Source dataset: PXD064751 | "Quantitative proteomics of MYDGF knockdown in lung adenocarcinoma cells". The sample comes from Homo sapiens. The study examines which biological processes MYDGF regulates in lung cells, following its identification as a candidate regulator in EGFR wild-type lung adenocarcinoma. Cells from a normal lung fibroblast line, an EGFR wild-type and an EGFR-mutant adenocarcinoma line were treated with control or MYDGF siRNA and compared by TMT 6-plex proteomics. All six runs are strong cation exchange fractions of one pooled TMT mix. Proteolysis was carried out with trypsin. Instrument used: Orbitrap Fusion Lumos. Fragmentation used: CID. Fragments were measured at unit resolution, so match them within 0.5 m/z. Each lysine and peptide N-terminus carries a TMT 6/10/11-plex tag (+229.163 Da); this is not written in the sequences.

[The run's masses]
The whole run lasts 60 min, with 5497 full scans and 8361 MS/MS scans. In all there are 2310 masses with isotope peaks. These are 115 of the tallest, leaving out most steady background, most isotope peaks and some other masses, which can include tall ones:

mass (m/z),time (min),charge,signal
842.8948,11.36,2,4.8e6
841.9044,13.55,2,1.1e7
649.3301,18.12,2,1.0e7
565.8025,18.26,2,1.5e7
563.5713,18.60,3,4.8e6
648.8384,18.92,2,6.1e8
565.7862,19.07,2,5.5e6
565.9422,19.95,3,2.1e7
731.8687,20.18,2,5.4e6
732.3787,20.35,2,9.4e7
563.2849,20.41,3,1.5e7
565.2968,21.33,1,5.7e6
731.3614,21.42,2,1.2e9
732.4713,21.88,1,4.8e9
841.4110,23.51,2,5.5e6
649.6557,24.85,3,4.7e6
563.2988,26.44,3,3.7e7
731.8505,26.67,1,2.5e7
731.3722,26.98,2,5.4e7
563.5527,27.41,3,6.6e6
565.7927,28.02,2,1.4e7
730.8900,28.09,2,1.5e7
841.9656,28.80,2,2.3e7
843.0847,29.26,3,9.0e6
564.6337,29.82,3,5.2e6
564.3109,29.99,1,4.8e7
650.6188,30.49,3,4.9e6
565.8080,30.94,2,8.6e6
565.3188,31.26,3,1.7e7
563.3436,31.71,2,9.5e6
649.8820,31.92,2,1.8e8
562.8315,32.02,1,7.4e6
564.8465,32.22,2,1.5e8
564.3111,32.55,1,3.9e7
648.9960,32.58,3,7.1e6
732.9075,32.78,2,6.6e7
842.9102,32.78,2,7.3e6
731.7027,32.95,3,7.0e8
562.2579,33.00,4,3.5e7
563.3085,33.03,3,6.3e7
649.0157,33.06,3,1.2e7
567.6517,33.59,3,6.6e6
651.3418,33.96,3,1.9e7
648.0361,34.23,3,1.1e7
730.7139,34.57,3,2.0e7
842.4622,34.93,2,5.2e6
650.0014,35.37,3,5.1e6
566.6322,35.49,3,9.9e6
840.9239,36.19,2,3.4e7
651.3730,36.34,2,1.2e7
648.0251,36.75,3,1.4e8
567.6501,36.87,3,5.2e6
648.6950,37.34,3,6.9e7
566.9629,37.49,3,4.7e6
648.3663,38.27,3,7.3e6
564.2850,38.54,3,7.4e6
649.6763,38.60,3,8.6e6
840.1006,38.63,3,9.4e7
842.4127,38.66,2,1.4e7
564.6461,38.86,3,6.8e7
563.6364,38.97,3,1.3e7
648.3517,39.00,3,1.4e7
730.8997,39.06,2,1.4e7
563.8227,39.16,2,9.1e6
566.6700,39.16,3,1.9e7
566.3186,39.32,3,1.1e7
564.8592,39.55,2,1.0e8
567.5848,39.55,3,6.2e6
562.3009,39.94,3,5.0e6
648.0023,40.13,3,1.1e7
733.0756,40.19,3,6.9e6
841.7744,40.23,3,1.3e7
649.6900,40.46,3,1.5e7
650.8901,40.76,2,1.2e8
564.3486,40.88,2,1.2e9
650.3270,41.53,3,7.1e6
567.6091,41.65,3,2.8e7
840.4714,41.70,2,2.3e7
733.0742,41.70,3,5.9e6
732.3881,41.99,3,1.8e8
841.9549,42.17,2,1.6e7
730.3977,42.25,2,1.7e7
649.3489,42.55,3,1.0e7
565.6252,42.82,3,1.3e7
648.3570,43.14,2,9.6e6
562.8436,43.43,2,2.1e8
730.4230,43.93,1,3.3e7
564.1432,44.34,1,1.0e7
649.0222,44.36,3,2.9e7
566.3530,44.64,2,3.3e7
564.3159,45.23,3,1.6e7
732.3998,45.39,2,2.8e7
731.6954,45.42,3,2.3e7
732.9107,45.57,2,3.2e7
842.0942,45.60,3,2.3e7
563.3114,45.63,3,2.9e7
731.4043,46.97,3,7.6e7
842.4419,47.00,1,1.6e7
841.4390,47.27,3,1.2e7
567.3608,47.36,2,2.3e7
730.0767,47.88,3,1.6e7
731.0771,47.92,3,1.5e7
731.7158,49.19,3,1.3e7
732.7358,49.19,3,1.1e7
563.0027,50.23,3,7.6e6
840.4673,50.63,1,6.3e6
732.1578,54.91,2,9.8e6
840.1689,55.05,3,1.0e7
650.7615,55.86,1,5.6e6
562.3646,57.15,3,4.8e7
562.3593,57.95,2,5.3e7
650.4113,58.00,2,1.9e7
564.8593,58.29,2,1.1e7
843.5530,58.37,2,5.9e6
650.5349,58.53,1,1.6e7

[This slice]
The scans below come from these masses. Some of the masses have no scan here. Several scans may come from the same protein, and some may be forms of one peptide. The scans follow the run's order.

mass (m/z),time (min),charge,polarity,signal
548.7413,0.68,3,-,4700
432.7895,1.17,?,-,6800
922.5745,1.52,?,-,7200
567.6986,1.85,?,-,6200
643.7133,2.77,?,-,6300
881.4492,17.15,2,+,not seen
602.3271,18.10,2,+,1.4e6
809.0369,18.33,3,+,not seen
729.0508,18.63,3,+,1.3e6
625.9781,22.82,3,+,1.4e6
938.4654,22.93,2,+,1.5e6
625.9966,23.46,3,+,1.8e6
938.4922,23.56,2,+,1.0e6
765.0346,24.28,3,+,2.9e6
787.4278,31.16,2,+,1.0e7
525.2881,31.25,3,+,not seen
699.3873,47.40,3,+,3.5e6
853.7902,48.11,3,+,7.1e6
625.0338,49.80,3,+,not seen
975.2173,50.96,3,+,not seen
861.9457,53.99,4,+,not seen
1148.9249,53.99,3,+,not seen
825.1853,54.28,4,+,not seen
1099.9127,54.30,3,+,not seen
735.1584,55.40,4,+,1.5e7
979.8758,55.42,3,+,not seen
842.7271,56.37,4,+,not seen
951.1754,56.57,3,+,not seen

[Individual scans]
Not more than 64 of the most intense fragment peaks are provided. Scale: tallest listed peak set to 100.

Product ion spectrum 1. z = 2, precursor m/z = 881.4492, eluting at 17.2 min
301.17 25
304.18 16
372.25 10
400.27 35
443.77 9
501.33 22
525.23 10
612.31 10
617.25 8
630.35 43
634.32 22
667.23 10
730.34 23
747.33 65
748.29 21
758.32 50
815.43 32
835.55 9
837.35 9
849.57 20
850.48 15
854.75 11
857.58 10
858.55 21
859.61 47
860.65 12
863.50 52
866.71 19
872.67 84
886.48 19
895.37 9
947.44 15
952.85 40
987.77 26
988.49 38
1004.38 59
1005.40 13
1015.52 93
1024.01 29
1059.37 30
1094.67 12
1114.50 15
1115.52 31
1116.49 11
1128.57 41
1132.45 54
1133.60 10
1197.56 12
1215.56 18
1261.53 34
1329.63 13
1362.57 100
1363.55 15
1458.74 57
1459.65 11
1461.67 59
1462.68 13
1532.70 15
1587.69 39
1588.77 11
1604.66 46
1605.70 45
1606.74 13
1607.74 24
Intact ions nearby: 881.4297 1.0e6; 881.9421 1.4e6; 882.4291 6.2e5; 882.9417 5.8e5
Ions assigned: y2 at 304.18, y5 at 634.32, y6 at 747.33, y8 at 947.44, y9 at 1004.38, y10 at 1132.45, y11 at 1261.53, y12 at 1362.57, y13 at 1461.67, b1 at 301.17, b2 at 400.27, b3 at 501.33, b4 at 630.35, b5 at 758.32, b6 at 815.43, b7 at 886.48, b8 at 1015.52, b9 at 1128.57, b10 at 1215.56, b11 at 1329.63, b12 at 1458.74, b13 at 1587.69, y5-NH3 at 617.25, y10-H2O at 1114.50, b4-H2O at 612.31, b10-H2O at 1197.56, a2 at 372.25, y6-NH3 or a5 at 730.34, p-H2O^2 at 872.67, y6 iso1 at 748.29, y9 iso1 at 1005.40, y10 iso1 at 1133.60, y12 iso1 at 1363.55, b12 iso1 at 1459.65, y13 iso1 at 1462.68, b13 iso1 at 1588.77
Possible sequences: {"AVTEQGAELSNEER": "confident"}

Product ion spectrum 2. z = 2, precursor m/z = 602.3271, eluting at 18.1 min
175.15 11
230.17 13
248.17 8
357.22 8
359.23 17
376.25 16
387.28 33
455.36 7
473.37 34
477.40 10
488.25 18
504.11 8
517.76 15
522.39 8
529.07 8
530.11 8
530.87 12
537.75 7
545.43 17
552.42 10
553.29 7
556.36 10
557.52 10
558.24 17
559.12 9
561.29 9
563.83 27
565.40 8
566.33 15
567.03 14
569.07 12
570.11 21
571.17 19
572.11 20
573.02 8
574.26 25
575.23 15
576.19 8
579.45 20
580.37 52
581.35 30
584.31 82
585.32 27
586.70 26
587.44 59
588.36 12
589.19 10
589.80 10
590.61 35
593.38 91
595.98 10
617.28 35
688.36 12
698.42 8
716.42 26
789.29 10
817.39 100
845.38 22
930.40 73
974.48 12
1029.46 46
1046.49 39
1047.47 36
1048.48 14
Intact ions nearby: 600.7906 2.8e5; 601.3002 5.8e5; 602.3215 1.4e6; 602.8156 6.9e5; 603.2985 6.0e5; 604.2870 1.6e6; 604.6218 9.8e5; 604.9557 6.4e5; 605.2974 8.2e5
Ions assigned: y1 at 175.15, y3 at 387.28, y5 at 587.44, y6 at 716.42, y7 at 845.38, b1 at 359.23, b2 at 488.25, b3 at 617.28, b4 at 688.36, b5 at 817.39, b6 at 930.40, b7 at 1029.46, y6-H2O at 698.42, p-H2O^2 at 593.38, y5 iso1 at 588.36
Possible sequences: {"EEEAELVR": "confident"}

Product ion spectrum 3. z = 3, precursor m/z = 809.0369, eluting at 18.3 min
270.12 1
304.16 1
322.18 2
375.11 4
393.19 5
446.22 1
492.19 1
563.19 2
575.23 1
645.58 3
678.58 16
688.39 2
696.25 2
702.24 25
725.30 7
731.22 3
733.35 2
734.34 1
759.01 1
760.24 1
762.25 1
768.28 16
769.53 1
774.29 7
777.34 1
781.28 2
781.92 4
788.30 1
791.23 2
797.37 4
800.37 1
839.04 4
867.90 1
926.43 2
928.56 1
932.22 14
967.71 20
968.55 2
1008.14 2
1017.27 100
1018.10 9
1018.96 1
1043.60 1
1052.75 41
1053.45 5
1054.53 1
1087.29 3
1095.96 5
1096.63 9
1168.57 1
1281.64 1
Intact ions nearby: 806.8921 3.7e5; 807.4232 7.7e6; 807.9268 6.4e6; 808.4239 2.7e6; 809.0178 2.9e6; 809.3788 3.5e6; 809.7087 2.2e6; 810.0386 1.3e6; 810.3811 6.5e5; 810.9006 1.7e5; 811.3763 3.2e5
Ions assigned: y4 at 393.19, b12^2 at 839.04, b14^2 at 932.22, b15^2 at 967.71, b16^2 at 1017.27, b17^2 at 1052.75, b18^2 at 1095.96, y4-H2O at 375.11, y8-H2O at 731.22, b18-H2O^2 at 1087.29
Possible sequences: {"M[+15.9949]QDIPEETESRDGEAVASES": "probable"}

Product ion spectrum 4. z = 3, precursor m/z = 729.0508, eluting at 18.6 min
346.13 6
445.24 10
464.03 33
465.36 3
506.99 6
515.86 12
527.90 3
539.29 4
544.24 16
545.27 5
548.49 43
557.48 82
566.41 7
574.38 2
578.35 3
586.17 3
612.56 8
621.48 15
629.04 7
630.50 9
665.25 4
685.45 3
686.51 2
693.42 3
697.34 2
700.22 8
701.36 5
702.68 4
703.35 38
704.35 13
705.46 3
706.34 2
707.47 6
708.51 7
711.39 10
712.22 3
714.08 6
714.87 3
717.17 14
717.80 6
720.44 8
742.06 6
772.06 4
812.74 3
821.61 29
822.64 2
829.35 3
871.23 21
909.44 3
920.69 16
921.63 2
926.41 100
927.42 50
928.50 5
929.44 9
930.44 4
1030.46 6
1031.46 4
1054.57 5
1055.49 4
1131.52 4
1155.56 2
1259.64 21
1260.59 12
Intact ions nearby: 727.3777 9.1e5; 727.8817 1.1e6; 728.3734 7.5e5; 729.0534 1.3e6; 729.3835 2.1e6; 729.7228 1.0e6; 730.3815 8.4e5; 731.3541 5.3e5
Ions assigned: y3 at 346.13, y4 at 445.24, y5 at 544.24, y8 at 829.35, y9 at 926.41, y9^2 at 464.03, y10 at 1054.57, y10^2 at 527.90, y11 at 1155.56, y11^2 at 578.35, y12^2 at 629.04, y13^2 at 693.42, y14^2 at 742.06, b4 at 574.38, b5 at 703.35, b7 at 929.44, b8 at 1030.46, b8^2 at 515.86, b9 at 1131.52, b9^2 at 566.41, b10 at 1259.64, b10^2 at 630.50, b14^2 at 821.61, b15^2 at 871.23, b16^2 at 920.69, y9-NH3 at 909.44, b9-H2O^2 at 557.48, b10-H2O^2 at 621.48, y5 iso1 at 545.27, b5 iso1 at 704.35, y9 iso1 at 927.42, b7 iso1 at 930.44, b8 iso1 at 1031.46, y10 iso1 at 1055.49, b10 iso1 at 1260.59
Possible sequences: {"AATTEPETTQPEGVVVNGR": "confident"}

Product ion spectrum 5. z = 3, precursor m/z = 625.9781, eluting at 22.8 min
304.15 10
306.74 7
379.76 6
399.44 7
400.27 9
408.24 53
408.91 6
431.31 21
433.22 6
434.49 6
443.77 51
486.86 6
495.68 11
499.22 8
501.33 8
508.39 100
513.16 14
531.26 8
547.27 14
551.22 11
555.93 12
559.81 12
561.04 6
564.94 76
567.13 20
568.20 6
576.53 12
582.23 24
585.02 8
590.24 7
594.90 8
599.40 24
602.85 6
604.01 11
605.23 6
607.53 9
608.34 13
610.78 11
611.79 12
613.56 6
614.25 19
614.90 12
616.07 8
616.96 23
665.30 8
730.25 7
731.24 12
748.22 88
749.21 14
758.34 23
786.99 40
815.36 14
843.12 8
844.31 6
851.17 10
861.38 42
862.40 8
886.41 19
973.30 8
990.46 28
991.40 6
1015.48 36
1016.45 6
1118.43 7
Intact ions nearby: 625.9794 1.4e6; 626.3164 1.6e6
Compared with scan 1, this peptide measures about 114.03 Da heavier. Recurring here: scan 1's b2, b3, b5, b6, b7 and b8. Shifted by that mass: scan 1's y5 to 748.22 (y6 here), y6 to 861.38 (y7 here), y9 to 1118.43 (y10 here).
Ions assigned: y4 at 547.27, y6 at 748.22, y7 at 861.38, y7^2 at 431.31, y8 at 990.46, y8^2 at 495.68, y9^2 at 531.26, y10 at 1118.43, y10^2 at 559.81, b2 at 400.27, b3 at 501.33, b5 at 758.34, b6 at 815.36, b6^2 at 408.24, b7 at 886.41, b7^2 at 443.77, b8 at 1015.48, b8^2 at 508.39, b9^2 at 564.94, b10^2 at 608.34, b11^2 at 665.30, y6-NH3 at 731.24, y11-H2O^2 at 614.90, b8-H2O^2 at 499.22, b9-H2O^2 at 555.93, b10-H2O^2 at 599.40, y6 iso1 at 749.21, y7 iso1 at 862.40, y8 iso1 at 991.40, b8 iso1 at 1016.45
Possible sequences: {"AVTEQGAELSNEERN": "probable"}

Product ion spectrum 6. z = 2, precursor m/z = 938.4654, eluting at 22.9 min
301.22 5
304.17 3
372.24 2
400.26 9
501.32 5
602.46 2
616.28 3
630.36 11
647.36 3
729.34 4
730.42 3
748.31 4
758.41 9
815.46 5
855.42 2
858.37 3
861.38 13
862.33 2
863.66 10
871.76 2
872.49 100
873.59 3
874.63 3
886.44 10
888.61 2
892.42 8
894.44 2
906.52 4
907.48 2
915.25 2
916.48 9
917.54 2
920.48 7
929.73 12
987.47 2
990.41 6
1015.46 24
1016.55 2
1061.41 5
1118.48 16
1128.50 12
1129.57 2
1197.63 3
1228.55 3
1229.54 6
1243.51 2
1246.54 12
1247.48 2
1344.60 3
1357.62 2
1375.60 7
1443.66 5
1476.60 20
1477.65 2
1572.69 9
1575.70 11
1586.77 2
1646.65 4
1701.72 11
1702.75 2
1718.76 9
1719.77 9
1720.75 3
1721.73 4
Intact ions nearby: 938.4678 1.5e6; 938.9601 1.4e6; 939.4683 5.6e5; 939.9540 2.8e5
The same neutral mass as scan 5, at another charge and at about the same time. The peaks in common include scan 5's b5, b6, b7, b8, y6, y7, y8 and y10.
Ions assigned: y6 at 748.31, y7 at 861.38, y8 at 990.41, y9 at 1061.41, y10 at 1118.48, y11 at 1246.54, y12 at 1375.60, y13 at 1476.60, y14 at 1575.70, b1 at 301.22, b2 at 400.26, b3 at 501.32, b4 at 630.36, b5 at 758.41, b6 at 815.46, b7 at 886.44, b8 at 1015.46, b9 at 1128.50, b14^2 at 872.49, y11-H2O at 1228.55, y11-NH3 at 1229.54, y12-H2O at 1357.62, b10-H2O at 1197.63, a2 at 372.24, a4 at 602.46, a7 at 858.37, a8 at 987.47, p-H2O^2 at 929.73, y7 iso1 at 862.33, b8 iso1 at 1016.55, b9 iso1 at 1129.57, y11 iso1 at 1247.48, y13 iso1 at 1477.65
Possible sequences: {"AVTEQGAELSNEERN": "probable"}

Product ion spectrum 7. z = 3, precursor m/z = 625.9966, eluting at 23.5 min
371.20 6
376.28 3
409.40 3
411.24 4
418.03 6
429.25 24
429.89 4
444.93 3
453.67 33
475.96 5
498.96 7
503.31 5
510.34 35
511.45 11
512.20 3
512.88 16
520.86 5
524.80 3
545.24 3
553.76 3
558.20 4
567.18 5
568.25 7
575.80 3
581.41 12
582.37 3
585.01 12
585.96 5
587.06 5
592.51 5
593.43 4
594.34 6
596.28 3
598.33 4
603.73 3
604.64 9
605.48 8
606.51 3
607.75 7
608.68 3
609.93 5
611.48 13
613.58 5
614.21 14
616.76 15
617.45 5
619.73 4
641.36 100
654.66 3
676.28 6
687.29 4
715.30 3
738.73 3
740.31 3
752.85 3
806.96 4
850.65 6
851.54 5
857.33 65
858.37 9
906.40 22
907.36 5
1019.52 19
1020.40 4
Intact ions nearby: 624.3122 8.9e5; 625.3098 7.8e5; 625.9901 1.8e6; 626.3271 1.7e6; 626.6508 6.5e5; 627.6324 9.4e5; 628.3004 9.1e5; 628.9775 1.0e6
Ions assigned: y5 at 503.31, y8 at 857.33, b6 at 906.40, b6^2 at 453.67, b7 at 1019.52, b7^2 at 510.34, y8^2 or y4-NH3 at 429.25, y6-H2O or b9-H2O^2 at 614.21, y8 iso1 at 858.37, b6 iso1 at 907.36, b7 iso1 at 1020.40
Possible sequences: {"VEETM[+15.9949]ALPQEGSLAR": "probable"}

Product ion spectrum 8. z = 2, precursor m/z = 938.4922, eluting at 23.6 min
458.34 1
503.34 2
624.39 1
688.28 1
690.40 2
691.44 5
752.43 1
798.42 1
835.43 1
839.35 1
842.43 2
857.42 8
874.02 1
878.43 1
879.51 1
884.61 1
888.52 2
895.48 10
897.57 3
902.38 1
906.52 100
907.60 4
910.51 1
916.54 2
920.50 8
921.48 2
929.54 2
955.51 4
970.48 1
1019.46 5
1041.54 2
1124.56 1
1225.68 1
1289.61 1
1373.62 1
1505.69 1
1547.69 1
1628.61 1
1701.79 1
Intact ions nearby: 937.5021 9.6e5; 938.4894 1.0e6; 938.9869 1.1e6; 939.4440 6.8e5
Same neutral mass as scan 7, at another charge and at about the same time. Shared peaks include scan 7's b6, b7 and y8.
Ions assigned: y8 at 857.42, b5 at 835.43, b6 at 906.52, b7 at 1019.46, b10 at 1373.62, b14 at 1701.79, p-H2O^2 at 929.54, b6 iso1 at 907.60
Possible sequences: {"VEETM[+15.9949]ALPQEGSLAR": "confident"}

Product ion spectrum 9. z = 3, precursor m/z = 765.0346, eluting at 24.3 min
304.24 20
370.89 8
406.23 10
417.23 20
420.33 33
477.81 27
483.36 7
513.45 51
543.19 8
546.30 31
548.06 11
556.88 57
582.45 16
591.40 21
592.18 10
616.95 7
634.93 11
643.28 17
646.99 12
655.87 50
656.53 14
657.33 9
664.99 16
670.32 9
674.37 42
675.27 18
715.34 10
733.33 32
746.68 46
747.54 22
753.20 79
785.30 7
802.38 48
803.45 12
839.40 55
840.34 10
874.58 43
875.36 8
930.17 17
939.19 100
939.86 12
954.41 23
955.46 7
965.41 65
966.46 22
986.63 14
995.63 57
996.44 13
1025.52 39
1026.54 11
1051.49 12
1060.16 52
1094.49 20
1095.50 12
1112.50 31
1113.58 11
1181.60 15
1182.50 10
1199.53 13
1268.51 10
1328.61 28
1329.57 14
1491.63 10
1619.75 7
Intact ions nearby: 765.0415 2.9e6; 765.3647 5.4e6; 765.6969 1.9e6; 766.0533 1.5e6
Ions assigned: y2 at 304.24, y3 at 417.23, y4 at 546.30, y5 at 674.37, y6 at 802.38, y7 at 965.41, y7^2 at 483.36, y8 at 1094.49, y9 at 1181.60, y10 at 1268.51, y10^2 at 634.93, y11^2 at 670.32, b5 at 643.28, b6^2 at 370.89, b7 at 839.40, b7^2 at 420.33, b8 at 954.41, b8^2 at 477.81, b9 at 1025.52, b9^2 at 513.45, b10 at 1112.50, b10^2 at 556.88, b11 at 1199.53, b12 at 1328.61, b12^2 at 664.99, b13 at 1491.63, b13^2 at 746.68, b14 at 1619.75, b15^2 at 874.58, b16^2 at 939.19, b17^2 at 995.63, b18^2 at 1060.16, y6-NH3 at 785.30, y9-H2O^2 at 582.45, b12-H2O^2 at 655.87, b16-H2O^2 at 930.17, b17-H2O^2 at 986.63, y9^2 or b11-H2O^2 at 591.40, y5 iso1 at 675.27, y6 iso1 at 803.45, b7 iso1 at 840.34, b8 iso1 at 955.46, y7 iso1 at 966.46, b9 iso1 at 1026.54, y8 iso1 at 1095.50, b10 iso1 at 1113.58, y9 iso1 at 1182.50, b12 iso1 at 1329.57
Possible sequences: {"Q[-17.0265]TSGGPVDASSEYQQELER": "likely"}

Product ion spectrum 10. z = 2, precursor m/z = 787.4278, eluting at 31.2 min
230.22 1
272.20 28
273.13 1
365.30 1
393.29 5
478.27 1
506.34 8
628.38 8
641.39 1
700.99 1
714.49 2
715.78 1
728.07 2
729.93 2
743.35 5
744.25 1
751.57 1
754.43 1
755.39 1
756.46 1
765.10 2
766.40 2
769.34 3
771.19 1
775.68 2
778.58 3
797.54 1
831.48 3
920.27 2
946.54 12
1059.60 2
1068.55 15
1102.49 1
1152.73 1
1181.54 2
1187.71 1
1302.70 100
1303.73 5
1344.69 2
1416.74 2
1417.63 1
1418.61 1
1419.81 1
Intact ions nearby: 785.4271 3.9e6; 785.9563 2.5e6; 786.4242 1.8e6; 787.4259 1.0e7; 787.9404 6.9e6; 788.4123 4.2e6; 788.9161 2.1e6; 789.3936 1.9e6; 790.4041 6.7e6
Ions assigned: y2 at 272.20, y5 at 628.38, y6 at 743.35, y9 at 1068.55, y10 at 1181.54, b1 at 393.29, b2 at 506.34, b5 at 831.48, b6 at 946.54, b7 at 1059.60, b8 at 1187.71, b9 at 1302.70, p-H2O^2 at 778.58, y6 iso1 at 744.25, b9 iso1 at 1303.73
Possible sequences: {"YIPVEDLQDPR": "confident"}

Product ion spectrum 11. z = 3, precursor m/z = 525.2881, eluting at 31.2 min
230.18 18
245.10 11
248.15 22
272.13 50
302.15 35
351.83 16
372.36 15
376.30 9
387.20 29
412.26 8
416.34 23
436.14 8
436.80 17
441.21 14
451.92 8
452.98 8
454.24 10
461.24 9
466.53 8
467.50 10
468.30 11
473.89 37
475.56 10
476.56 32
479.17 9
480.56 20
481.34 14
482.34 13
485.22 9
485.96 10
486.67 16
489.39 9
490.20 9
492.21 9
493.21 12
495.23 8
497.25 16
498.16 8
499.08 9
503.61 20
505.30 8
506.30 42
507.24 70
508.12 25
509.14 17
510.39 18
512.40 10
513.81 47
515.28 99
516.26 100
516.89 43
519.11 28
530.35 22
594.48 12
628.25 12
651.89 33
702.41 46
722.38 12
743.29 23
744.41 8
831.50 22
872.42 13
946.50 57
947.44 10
Same neutral mass as scan 10, at another charge and at about the same time. Recurring here: scan 10's b2, b5, b6, y2, y5 and y6.
Ions assigned: y2 at 272.13, y3 at 387.20, y4 at 515.28, y5 at 628.25, y6 at 743.29, y6^2 at 372.36, y7 at 872.42, y7^2 at 436.80, b2 at 506.30, b4 at 702.41, b5 at 831.50, b5^2 at 416.34, b6 at 946.50, b6^2 at 473.89, b7^2 at 530.35, b8^2 at 594.48, b9^2 at 651.89, y4-H2O at 497.25, y6 iso1 at 744.41, b6 iso1 at 947.44
Possible sequences: {"YIPVEDLQDPR": "confident"}

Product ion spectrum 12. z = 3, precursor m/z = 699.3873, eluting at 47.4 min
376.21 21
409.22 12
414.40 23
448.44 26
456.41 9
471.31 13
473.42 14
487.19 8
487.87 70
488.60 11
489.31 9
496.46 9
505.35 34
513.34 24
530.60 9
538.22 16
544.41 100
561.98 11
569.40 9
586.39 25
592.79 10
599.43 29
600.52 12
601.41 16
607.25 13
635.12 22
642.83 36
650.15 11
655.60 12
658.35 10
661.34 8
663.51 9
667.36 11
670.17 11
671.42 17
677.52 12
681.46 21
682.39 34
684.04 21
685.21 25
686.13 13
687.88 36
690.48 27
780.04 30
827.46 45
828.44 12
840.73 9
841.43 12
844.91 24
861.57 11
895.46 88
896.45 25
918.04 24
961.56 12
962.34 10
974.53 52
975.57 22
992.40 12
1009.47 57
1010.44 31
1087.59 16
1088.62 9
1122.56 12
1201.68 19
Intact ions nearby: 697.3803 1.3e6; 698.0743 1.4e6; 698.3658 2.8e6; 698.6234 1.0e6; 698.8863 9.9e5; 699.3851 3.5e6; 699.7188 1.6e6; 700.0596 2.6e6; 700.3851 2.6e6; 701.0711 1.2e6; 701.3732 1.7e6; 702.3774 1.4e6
Ions assigned: y3 at 409.22, y4 at 538.22, y5 at 685.21, y7 at 895.46, y7^2 at 448.44, y8 at 1009.47, y8^2 at 505.35, y9 at 1122.56, y9^2 at 561.98, b3 at 471.31, b4 at 599.43, b6 at 827.46, b7 at 974.53, b7^2 at 487.87, b8 at 1087.59, b8^2 at 544.41, b9 at 1201.68, b9^2 at 601.41, b10^2 at 650.15, b12^2 at 780.04, b13^2 at 844.91, b14^2 at 918.04, b15^2 at 961.56, b4 iso1 at 600.52, y5 iso1 at 686.13, b6 iso1 at 828.44, y7 iso1 at 896.45, b7 iso1 at 975.57, y8 iso1 at 1010.44, b8 iso1 at 1088.62
Possible sequences: {"AGLQVEFINPIFEFSR": "confident"}

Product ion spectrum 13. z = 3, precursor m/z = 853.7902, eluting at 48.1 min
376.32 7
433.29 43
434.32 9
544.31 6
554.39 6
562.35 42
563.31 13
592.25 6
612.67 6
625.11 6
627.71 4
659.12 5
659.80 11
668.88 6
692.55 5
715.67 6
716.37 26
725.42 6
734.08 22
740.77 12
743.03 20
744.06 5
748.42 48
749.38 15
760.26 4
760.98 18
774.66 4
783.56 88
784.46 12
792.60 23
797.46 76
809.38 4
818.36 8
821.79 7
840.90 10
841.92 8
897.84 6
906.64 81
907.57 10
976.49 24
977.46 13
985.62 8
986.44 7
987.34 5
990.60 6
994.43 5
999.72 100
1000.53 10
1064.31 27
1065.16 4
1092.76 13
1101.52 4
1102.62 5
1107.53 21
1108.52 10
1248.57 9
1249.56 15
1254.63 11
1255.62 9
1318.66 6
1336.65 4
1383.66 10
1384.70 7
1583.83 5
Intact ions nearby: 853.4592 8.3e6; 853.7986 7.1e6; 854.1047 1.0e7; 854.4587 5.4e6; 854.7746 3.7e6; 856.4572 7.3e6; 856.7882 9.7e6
Ions assigned: y1 at 376.32, y2 at 433.29, y3 at 562.35, y4 at 748.42, y6 at 976.49, y11^2 at 783.56, b7 at 994.43, b8 at 1107.53, b9 at 1254.63, b10 at 1383.66, b10^2 at 692.55, b11^2 at 743.03, b12 at 1583.83, b12^2 at 792.60, b14^2 at 906.64, b15^2 at 999.72, b16^2 at 1064.31, b17^2 at 1092.76, y3-H2O at 544.31, b11-H2O^2 at 734.08, y12^2 or b13-H2O^2 at 840.90, y2 iso1 at 434.32, y4 iso1 at 749.38, b8 iso1 at 1108.52, b9 iso1 at 1255.62, b10 iso1 at 1384.70
Possible sequences: {"YGINTTDIFQ[+0.9840]TVDLWEGK": "confident"}

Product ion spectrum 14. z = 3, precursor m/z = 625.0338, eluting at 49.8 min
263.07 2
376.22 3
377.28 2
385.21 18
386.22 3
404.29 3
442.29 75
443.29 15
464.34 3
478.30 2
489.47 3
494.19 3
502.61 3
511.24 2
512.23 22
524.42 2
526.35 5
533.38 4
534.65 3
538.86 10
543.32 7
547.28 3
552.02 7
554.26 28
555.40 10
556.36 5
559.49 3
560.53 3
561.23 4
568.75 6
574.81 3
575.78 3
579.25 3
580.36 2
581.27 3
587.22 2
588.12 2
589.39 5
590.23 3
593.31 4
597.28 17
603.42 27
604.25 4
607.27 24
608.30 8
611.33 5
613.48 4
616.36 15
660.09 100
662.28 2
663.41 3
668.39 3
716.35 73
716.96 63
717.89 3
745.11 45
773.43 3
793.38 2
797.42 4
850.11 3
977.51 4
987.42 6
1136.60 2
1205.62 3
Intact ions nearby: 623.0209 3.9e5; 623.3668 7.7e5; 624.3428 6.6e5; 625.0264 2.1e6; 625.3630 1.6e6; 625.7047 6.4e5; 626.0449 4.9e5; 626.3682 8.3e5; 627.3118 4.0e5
Ions assigned: y3 at 385.21, y4 at 442.29, y6 at 668.39, y7 at 797.42, b3 at 547.28, b5 at 773.43, b7 at 977.51, b7^2 at 489.47, b8^2 at 538.86, b9 at 1205.62, b9^2 at 603.42, b10^2 at 660.09, b11^2 at 716.35, b12^2 at 745.11, b14^2 at 850.11, a4 at 616.36, y3 iso1 at 386.22, y4 iso1 at 443.29
Possible sequences: {"GIFPEGFVELLGPLR": "confident"}

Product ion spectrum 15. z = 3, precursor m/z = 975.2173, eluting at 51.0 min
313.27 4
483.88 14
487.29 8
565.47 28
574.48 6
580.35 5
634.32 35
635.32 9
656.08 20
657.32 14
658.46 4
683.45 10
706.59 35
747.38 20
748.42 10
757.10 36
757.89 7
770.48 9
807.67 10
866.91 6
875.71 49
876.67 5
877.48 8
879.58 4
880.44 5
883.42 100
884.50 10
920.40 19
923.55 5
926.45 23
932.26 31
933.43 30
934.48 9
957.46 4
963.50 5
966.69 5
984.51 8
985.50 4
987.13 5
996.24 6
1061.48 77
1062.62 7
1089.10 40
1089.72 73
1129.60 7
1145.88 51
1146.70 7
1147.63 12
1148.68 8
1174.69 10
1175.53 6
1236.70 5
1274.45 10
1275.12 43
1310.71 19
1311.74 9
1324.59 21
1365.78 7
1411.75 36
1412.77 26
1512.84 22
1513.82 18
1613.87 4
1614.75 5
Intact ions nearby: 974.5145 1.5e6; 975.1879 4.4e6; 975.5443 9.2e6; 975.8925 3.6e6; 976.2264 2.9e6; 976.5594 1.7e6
Ions assigned: y3 at 634.32, y4 at 747.38, y6 at 1061.48, y7 at 1174.69, y10 at 1512.84, y10^2 at 757.10, y11 at 1613.87, y11^2 at 807.67, b6 at 770.48, b7 at 883.42, b8 at 984.51, b9 at 1147.63, b10 at 1310.71, b10^2 at 656.08, b11 at 1411.75, b11^2 at 706.59, b14^2 at 875.71, b15^2 at 932.26, b16^2 at 996.24, b17^2 at 1089.10, b18^2 at 1145.88, b19^2 at 1324.59, b9-H2O at 1129.60, b16-H2O^2 at 987.13, y3 iso1 at 635.32, y4 iso1 at 748.42, b7 iso1 at 884.50, b8 iso1 at 985.50, y6 iso1 at 1062.62, b9 iso1 at 1148.68, y7 iso1 at 1175.53, b10 iso1 at 1311.74, b11 iso1 at 1412.77, y10 iso1 at 1513.82
Possible sequences: {"AGADIIITYYTPQLLQWLKEE": "confident"}

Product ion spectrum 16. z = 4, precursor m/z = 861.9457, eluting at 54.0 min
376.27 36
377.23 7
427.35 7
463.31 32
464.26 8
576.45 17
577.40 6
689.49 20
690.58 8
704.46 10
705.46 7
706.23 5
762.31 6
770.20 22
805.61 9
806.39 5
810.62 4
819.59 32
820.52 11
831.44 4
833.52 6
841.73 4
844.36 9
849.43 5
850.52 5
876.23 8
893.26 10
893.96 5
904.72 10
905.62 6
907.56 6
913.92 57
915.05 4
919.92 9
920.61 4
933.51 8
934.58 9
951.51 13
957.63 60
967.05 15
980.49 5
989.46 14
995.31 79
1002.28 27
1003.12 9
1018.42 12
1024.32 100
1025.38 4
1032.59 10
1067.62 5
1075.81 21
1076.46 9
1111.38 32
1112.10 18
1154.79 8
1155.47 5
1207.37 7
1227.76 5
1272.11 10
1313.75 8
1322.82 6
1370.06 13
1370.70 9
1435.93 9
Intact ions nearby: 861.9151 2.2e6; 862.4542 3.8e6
Ions assigned: y1 at 376.27, y2 at 463.31, y3 at 576.45, y4 at 689.49, y19^2 at 1207.37, b4 at 704.46, b6 at 933.51, b7 at 1032.59, b16^2 at 1075.81, b17^2 at 1111.38, b18^2 at 1154.79, b14-H2O^2 or y7-NH3 at 957.63, b15^2 or y16-NH3^2 at 1002.28, y2 iso1 at 464.26, y3 iso1 at 577.40, y4 iso1 at 690.58
Possible sequences: {"M[+15.9949]VDLTQVM[+31.9898]DDEVFMAFASYATIILSK": "unlikely", "MVDLTQVM[+31.9898]DDEVFM[+15.9949]AFASYATIILSK": "unlikely", "M[+31.9898]VDLTQVMDDEVFM[+15.9949]AFASYATIILSK": "unlikely"}
Positional isomers that this scan does not fully resolve.

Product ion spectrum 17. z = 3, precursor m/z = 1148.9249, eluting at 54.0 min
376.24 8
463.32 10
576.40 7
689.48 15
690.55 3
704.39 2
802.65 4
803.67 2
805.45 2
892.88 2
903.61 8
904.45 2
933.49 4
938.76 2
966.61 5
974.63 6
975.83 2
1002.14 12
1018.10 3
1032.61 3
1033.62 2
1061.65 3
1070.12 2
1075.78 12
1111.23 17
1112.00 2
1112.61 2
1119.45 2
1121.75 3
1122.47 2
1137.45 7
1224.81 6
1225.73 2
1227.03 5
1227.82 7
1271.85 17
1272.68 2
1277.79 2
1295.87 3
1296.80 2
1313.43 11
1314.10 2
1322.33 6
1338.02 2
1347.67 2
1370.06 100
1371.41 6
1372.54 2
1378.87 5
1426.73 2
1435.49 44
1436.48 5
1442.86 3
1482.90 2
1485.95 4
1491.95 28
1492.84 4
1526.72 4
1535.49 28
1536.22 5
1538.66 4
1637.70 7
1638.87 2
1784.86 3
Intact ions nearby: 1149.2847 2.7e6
Ions assigned: y1 at 376.24, y2 at 463.32, y3 at 576.40, y4 at 689.48, y5 at 802.65, y6 at 903.61, y7 at 974.63, y9 at 1224.81, y10 at 1295.87, y11 at 1442.86, b11 at 1538.66, b12 at 1637.70, b13 at 1784.86, b13^2 at 892.88, b14^2 at 966.61, b15^2 at 1002.14, b16^2 at 1075.78, b17^2 at 1111.23, b20^2 at 1271.85, b21^2 at 1322.33, b22^2 at 1378.87, b23^2 at 1435.49, b24^2 at 1491.95, b25^2 at 1535.49, y10-H2O at 1277.79, b19-H2O^2 at 1227.03, b22-H2O^2 at 1370.06, y4 iso1 at 690.55, y5 iso1 at 803.67, y9 iso1 at 1225.73, y10 iso1 at 1296.80, b12 iso1 at 1638.87
Possible sequences: {"M[+31.9898]VDLTQVMDDEVFM[+15.9949]AFASYATIILSK": "possible", "M[+15.9949]VDLTQVM[+31.9898]DDEVFMAFASYATIILSK": "unlikely"}
Positional isomers that this scan does not fully resolve.

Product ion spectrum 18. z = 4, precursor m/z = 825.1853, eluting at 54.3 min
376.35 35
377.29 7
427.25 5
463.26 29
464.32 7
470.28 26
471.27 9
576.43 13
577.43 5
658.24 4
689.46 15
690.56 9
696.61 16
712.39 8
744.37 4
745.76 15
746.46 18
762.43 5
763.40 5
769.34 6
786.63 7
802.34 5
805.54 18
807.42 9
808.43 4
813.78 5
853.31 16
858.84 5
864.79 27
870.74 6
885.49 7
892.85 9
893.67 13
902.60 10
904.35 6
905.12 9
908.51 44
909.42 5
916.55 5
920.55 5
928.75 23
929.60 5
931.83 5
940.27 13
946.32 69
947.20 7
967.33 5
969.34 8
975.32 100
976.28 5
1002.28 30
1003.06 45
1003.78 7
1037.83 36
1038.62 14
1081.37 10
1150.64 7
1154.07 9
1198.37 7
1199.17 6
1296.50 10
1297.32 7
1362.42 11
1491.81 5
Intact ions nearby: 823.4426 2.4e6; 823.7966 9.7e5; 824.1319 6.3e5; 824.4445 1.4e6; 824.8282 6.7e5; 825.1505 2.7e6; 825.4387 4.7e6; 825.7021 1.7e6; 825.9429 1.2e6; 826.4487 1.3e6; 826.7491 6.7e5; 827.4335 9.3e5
Ions assigned: y1 at 376.35, y2 at 463.26, y3 at 576.43, y4 at 689.46, b4 at 658.24, b5 at 786.63, b6 at 885.49, b10^2 at 696.61, b13^2 at 892.85, b14^2 at 928.75, b15^2 at 1002.28, b16^2 at 1037.83, b17^2 at 1081.37, b5-NH3 at 769.34, y1 iso1 at 377.29, y2 iso1 at 464.32, y3 iso1 at 577.43
Possible sequences: {"VDLTQVM[+15.9949]DDEVFM[+15.9949]AFASYATIILSK": "probable"}

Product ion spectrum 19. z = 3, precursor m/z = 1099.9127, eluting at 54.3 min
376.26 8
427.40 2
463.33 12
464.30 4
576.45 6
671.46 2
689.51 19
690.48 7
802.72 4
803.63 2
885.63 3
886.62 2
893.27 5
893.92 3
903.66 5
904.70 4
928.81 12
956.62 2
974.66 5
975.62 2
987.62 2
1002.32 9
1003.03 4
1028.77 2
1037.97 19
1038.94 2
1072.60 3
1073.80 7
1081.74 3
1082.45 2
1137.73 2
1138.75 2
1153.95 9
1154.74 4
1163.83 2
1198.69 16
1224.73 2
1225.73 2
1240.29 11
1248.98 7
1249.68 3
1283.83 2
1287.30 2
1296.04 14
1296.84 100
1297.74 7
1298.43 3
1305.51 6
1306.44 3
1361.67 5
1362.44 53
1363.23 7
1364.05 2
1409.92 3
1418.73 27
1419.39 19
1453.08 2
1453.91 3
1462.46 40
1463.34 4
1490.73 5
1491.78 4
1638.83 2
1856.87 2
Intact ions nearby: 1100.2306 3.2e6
Same neutral mass as scan 18, in a different charge state and at about the same time. Recurring here: scan 18's b14^2, b15^2, b16^2, y1, y2, y3 and y4.
Ions assigned: y1 at 376.26, y2 at 463.33, y3 at 576.45, y4 at 689.51, y5 at 802.72, y6 at 903.66, y7 at 974.66, y8 at 1137.73, y9 at 1224.73, b11 at 1490.73, b14^2 at 928.81, b15^2 at 1002.32, b16^2 at 1037.97, b22^2 at 1361.67, y4-H2O at 671.46, b18-H2O^2 or b18-NH3^2 at 1153.95, b21-H2O^2 or y10 at 1296.04, y2 iso1 at 464.30, y4 iso1 at 690.48, y5 iso1 at 803.63, y7 iso1 at 975.62, y8 iso1 at 1138.75, y9 iso1 at 1225.73, b11 iso1 at 1491.78
Possible sequences: {"VDLTQVM[+15.9949]DDEVFM[+15.9949]AFASYATIILSK": "confident"}

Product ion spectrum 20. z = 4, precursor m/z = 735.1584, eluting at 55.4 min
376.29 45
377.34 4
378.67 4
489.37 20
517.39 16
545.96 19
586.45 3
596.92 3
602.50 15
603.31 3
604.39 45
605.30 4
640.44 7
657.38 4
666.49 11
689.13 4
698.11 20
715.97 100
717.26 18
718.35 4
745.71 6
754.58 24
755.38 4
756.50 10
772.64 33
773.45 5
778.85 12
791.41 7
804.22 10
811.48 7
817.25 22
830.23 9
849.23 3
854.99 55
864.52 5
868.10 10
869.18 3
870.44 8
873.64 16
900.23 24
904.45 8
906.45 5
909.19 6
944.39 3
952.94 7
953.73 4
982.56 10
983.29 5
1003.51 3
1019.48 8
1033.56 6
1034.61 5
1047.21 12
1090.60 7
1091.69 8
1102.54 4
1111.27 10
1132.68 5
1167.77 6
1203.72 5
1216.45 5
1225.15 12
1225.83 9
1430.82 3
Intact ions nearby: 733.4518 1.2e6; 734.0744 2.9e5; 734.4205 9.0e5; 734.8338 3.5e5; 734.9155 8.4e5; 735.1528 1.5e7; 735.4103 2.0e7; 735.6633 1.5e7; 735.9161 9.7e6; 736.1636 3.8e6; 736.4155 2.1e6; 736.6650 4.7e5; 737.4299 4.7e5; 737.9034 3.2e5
Ions assigned: y1 at 376.29, y2 at 489.37, y3 at 604.39, y8^2 at 596.92, y10^2 at 698.11, y11^2 at 754.58, y12^2 at 804.22, y13^2 at 868.10, y17^2 at 1091.69, b4 at 657.38, b5 at 756.50, b6 at 870.44, b7 at 1033.56, b7^2 at 517.39, b8 at 1090.60, b8^2 at 545.96, b9 at 1203.72, b9^2 at 602.50, b10^2 at 666.49, b11 at 1430.82, b11^2 at 715.97, b12^2 at 772.64, b13^2 at 830.23, b14^2 at 873.64, b15^2 at 909.19, b16^2 at 982.56, b17^2 at 1047.21, b18^2 at 1111.27, b20^2 at 1225.15, b14-H2O^2 at 864.52, b15-H2O^2 at 900.23, y1 iso1 at 377.34, y3 iso1 at 605.30
Possible sequences: {"VQEAVNYGLQVLDSAFEQLDIK": "confident"}

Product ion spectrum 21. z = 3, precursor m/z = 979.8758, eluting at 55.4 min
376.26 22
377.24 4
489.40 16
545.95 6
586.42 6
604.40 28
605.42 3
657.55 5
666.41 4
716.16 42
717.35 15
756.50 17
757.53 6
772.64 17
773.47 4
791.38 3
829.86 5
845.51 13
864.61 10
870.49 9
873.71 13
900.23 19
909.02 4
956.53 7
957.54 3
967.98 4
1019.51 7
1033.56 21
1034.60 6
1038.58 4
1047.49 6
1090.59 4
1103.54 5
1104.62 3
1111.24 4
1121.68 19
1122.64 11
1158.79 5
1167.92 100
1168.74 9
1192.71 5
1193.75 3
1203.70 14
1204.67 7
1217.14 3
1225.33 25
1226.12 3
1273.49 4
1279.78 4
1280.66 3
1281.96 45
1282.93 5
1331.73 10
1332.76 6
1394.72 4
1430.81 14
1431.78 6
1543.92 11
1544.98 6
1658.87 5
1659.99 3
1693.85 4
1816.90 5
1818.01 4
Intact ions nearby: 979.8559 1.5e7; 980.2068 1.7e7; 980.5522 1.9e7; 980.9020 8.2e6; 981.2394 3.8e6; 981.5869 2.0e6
Same neutral mass as scan 20, in a different charge state and at about the same time. Recurring here: that scan's b12^2, b14^2, b15^2, b18^2, b20^2, y1, y2 and y3.
Ions assigned: y1 at 376.26, y2 at 489.40, y3 at 604.40, y5 at 845.51, y7 at 1121.68, y8 at 1192.71, y9 at 1279.78, y10 at 1394.72, b5 at 756.50, b6 at 870.49, b7 at 1033.56, b8 at 1090.59, b9 at 1203.70, b10 at 1331.73, b11 at 1430.81, b11^2 at 716.16, b12 at 1543.92, b12^2 at 772.64, b13 at 1658.87, b14^2 at 873.71, b15 at 1816.90, b15^2 at 909.02, b18^2 at 1111.24, b19^2 at 1167.92, b20^2 at 1225.33, b21^2 at 1281.96, y6-H2O at 956.53, b14-H2O^2 at 864.61, b15-H2O^2 at 900.23, b19-H2O^2 at 1158.79, y1 iso1 at 377.24, y3 iso1 at 605.42, b5 iso1 at 757.53, y7 iso1 at 1122.64, y8 iso1 at 1193.75, b9 iso1 at 1204.67, y9 iso1 at 1280.66, b10 iso1 at 1332.76, b11 iso1 at 1431.78, b12 iso1 at 1544.98, b13 iso1 at 1659.99, b15 iso1 at 1818.01
Possible sequences: {"VQEAVNYGLQVLDSAFEQLDIK": "confident"}

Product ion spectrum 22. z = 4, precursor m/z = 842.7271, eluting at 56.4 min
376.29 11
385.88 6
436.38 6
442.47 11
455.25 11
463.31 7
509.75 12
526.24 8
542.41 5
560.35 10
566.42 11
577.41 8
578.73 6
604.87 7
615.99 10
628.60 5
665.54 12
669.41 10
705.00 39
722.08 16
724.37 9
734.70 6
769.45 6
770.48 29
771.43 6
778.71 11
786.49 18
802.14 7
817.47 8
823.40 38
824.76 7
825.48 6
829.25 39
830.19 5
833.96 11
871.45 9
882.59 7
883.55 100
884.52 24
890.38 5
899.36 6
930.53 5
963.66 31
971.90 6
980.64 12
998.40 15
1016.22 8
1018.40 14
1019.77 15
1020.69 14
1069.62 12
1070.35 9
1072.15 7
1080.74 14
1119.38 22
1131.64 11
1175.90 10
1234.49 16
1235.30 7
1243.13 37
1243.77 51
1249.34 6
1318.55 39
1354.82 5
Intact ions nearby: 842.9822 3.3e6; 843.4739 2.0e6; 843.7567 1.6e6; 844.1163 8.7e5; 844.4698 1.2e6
Ions assigned: y1 at 376.29, y2 at 463.31, y3 at 577.41, y4 at 724.37, y5 at 871.45, y5^2 at 436.38, y6 at 1018.40, y6^2 at 509.75, y7 at 1131.64, y7^2 at 566.42, y8^2 at 615.99, y9^2 at 665.54, y10^2 at 722.08, y11^2 at 778.71, y13^2 at 899.36, y15^2 at 1016.22, y16^2 at 1080.74, y19^2 at 1243.13, b4 at 560.35, b6 at 770.48, b7 at 883.55, b7^2 at 442.47, b12^2 at 705.00, b13^2 at 786.49, b16^2 at 963.66, b18^2 at 1069.62, b19^2 at 1119.38, b20^2 at 1175.90, b21^2 at 1249.34, b4-H2O at 542.41, b8 or y14^2 at 980.64, b6 iso1 at 771.43, b7 iso1 at 884.52
Possible sequences: {"AASTPLLPEVEAYLQLLVVIFM[+15.9949]M[+15.9949]NSK": "confident"}

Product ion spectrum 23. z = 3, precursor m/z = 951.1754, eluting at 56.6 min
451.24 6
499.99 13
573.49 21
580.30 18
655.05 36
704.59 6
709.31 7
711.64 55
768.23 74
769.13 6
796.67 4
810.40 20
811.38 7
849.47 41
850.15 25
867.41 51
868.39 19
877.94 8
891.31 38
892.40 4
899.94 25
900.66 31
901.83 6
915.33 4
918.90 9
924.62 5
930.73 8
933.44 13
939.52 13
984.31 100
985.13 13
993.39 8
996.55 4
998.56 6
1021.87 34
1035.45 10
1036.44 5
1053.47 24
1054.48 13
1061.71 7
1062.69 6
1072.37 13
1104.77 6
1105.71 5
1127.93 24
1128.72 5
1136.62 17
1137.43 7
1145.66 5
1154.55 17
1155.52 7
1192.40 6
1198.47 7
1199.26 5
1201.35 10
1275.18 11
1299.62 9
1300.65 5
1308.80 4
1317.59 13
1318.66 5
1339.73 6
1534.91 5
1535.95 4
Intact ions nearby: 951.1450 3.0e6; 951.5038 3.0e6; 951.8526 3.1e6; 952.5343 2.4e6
Ions assigned: y3 at 451.24, y4 at 580.30, y5 at 709.31, y6 at 810.40, y7 at 867.41, y8 at 1053.47, y9 at 1154.55, y10 at 1317.59, b7 at 998.56, b7^2 at 499.99, b8 at 1145.66, b8^2 at 573.49, b9 at 1308.80, b9^2 at 655.05, b10^2 at 711.64, b11 at 1534.91, b11^2 at 768.23, b12^2 at 849.47, b13^2 at 899.94, b15^2 at 1021.87, b16^2 at 1072.37, b18^2 at 1201.35, y8-H2O at 1035.45, y10-H2O at 1299.62, b13-H2O^2 at 891.31, b14-H2O^2 at 984.31, b17-H2O^2 at 1127.93, y14-NH3^2 or y14-H2O^2 at 918.90, b17^2 or y9-H2O at 1136.62, y6 iso1 at 811.38, y7 iso1 at 868.39, y8 iso1 at 1054.48, y9 iso1 at 1155.52, y10-H2O iso1 at 1300.65, y10 iso1 at 1318.66, b11 iso1 at 1535.95
Possible sequences: {"VVPQFVVFYLIYTWGTEEFER": "confident"}

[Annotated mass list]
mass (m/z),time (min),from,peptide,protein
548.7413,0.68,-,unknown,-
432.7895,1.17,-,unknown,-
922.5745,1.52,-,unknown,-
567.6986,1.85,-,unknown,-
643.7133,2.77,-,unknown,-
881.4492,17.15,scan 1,AVTEQGAELSNEER,YWHAQ
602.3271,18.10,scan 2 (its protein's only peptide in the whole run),EEEAELVR,ALKBH4 (rests on one peptide)
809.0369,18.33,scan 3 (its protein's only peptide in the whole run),M[+15.9949]QDIPEETESRDGEAVASES,ARHGEF2 (rests on one peptide)
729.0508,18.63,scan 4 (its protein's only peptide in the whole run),AATTEPETTQPEGVVVNGR,ADD2 (rests on one peptide)
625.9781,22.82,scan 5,AVTEQGAELSNEERN,YWHAQ
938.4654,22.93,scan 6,AVTEQGAELSNEERN,YWHAQ
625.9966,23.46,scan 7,VEETM[+15.9949]ALPQEGSLAR,DNMBP
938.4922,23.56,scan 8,VEETM[+15.9949]ALPQEGSLAR,DNMBP
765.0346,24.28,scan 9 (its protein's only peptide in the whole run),Q[-17.0265]TSGGPVDASSEYQQELER (uncertain),"ATP5PF, if the peptide is right (rests on one peptide)"
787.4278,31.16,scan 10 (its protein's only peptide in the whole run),YIPVEDLQDPR,SETD1A (rests on one peptide)
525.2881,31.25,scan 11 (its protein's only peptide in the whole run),YIPVEDLQDPR,SETD1A (rests on one peptide)
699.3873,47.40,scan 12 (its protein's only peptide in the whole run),AGLQVEFINPIFEFSR,NR1H3 (or a close relative) (rests on one peptide)
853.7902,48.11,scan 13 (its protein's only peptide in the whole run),YGINTTDIFQ[+0.9840]TVDLWEGK,TAGLN2 (rests on one peptide)
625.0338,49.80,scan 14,GIFPEGFVELLGPLR,DNMBP
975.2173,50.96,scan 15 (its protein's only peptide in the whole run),AGADIIITYYTPQLLQWLKEE,ALAD (rests on one peptide)
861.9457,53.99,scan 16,M[+15.9949]VDLTQVM[+31.9898]DDEVFMAFASYATIILSK (only a guess),"MGST1, if the peptide is right"
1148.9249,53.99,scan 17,M[+31.9898]VDLTQVMDDEVFM[+15.9949]AFASYATIILSK (site uncertain),MGST1
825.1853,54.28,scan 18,VDLTQVM[+15.9949]DDEVFM[+15.9949]AFASYATIILSK,MGST1
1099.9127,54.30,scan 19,VDLTQVM[+15.9949]DDEVFM[+15.9949]AFASYATIILSK,MGST1
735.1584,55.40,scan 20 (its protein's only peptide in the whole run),VQEAVNYGLQVLDSAFEQLDIK,WASHC2A (or a close relative) (rests on one peptide)
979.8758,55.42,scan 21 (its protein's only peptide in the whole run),VQEAVNYGLQVLDSAFEQLDIK,WASHC2A (or a close relative) (rests on one peptide)
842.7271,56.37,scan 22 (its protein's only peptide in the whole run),AASTPLLPEVEAYLQLLVVIFM[+15.9949]M[+15.9949]NSK,PSMD3 (rests on one peptide)
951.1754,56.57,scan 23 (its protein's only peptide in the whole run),VVPQFVVFYLIYTWGTEEFER,UQCRQ (rests on one peptide)

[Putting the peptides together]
- Scans 1, 5 and 6: 2 peptides of 14-3-3 protein theta (YWHAQ, P27348). These scans cover residues 28-42 of its 245 residues.
- Scans 7, 8 and 14: 2 peptides of Dynamin-binding protein (DNMBP, Q6XZF7). These scans cover residues 192-206 and 305-319 of its 1577 residues.
- Scans 17, 18 and 19: 2 peptides of Microsomal glutathione S-transferase 1 (MGST1, P10620). These scans cover residues 1-26 of its 155 residues. Scan 16 may belong here too.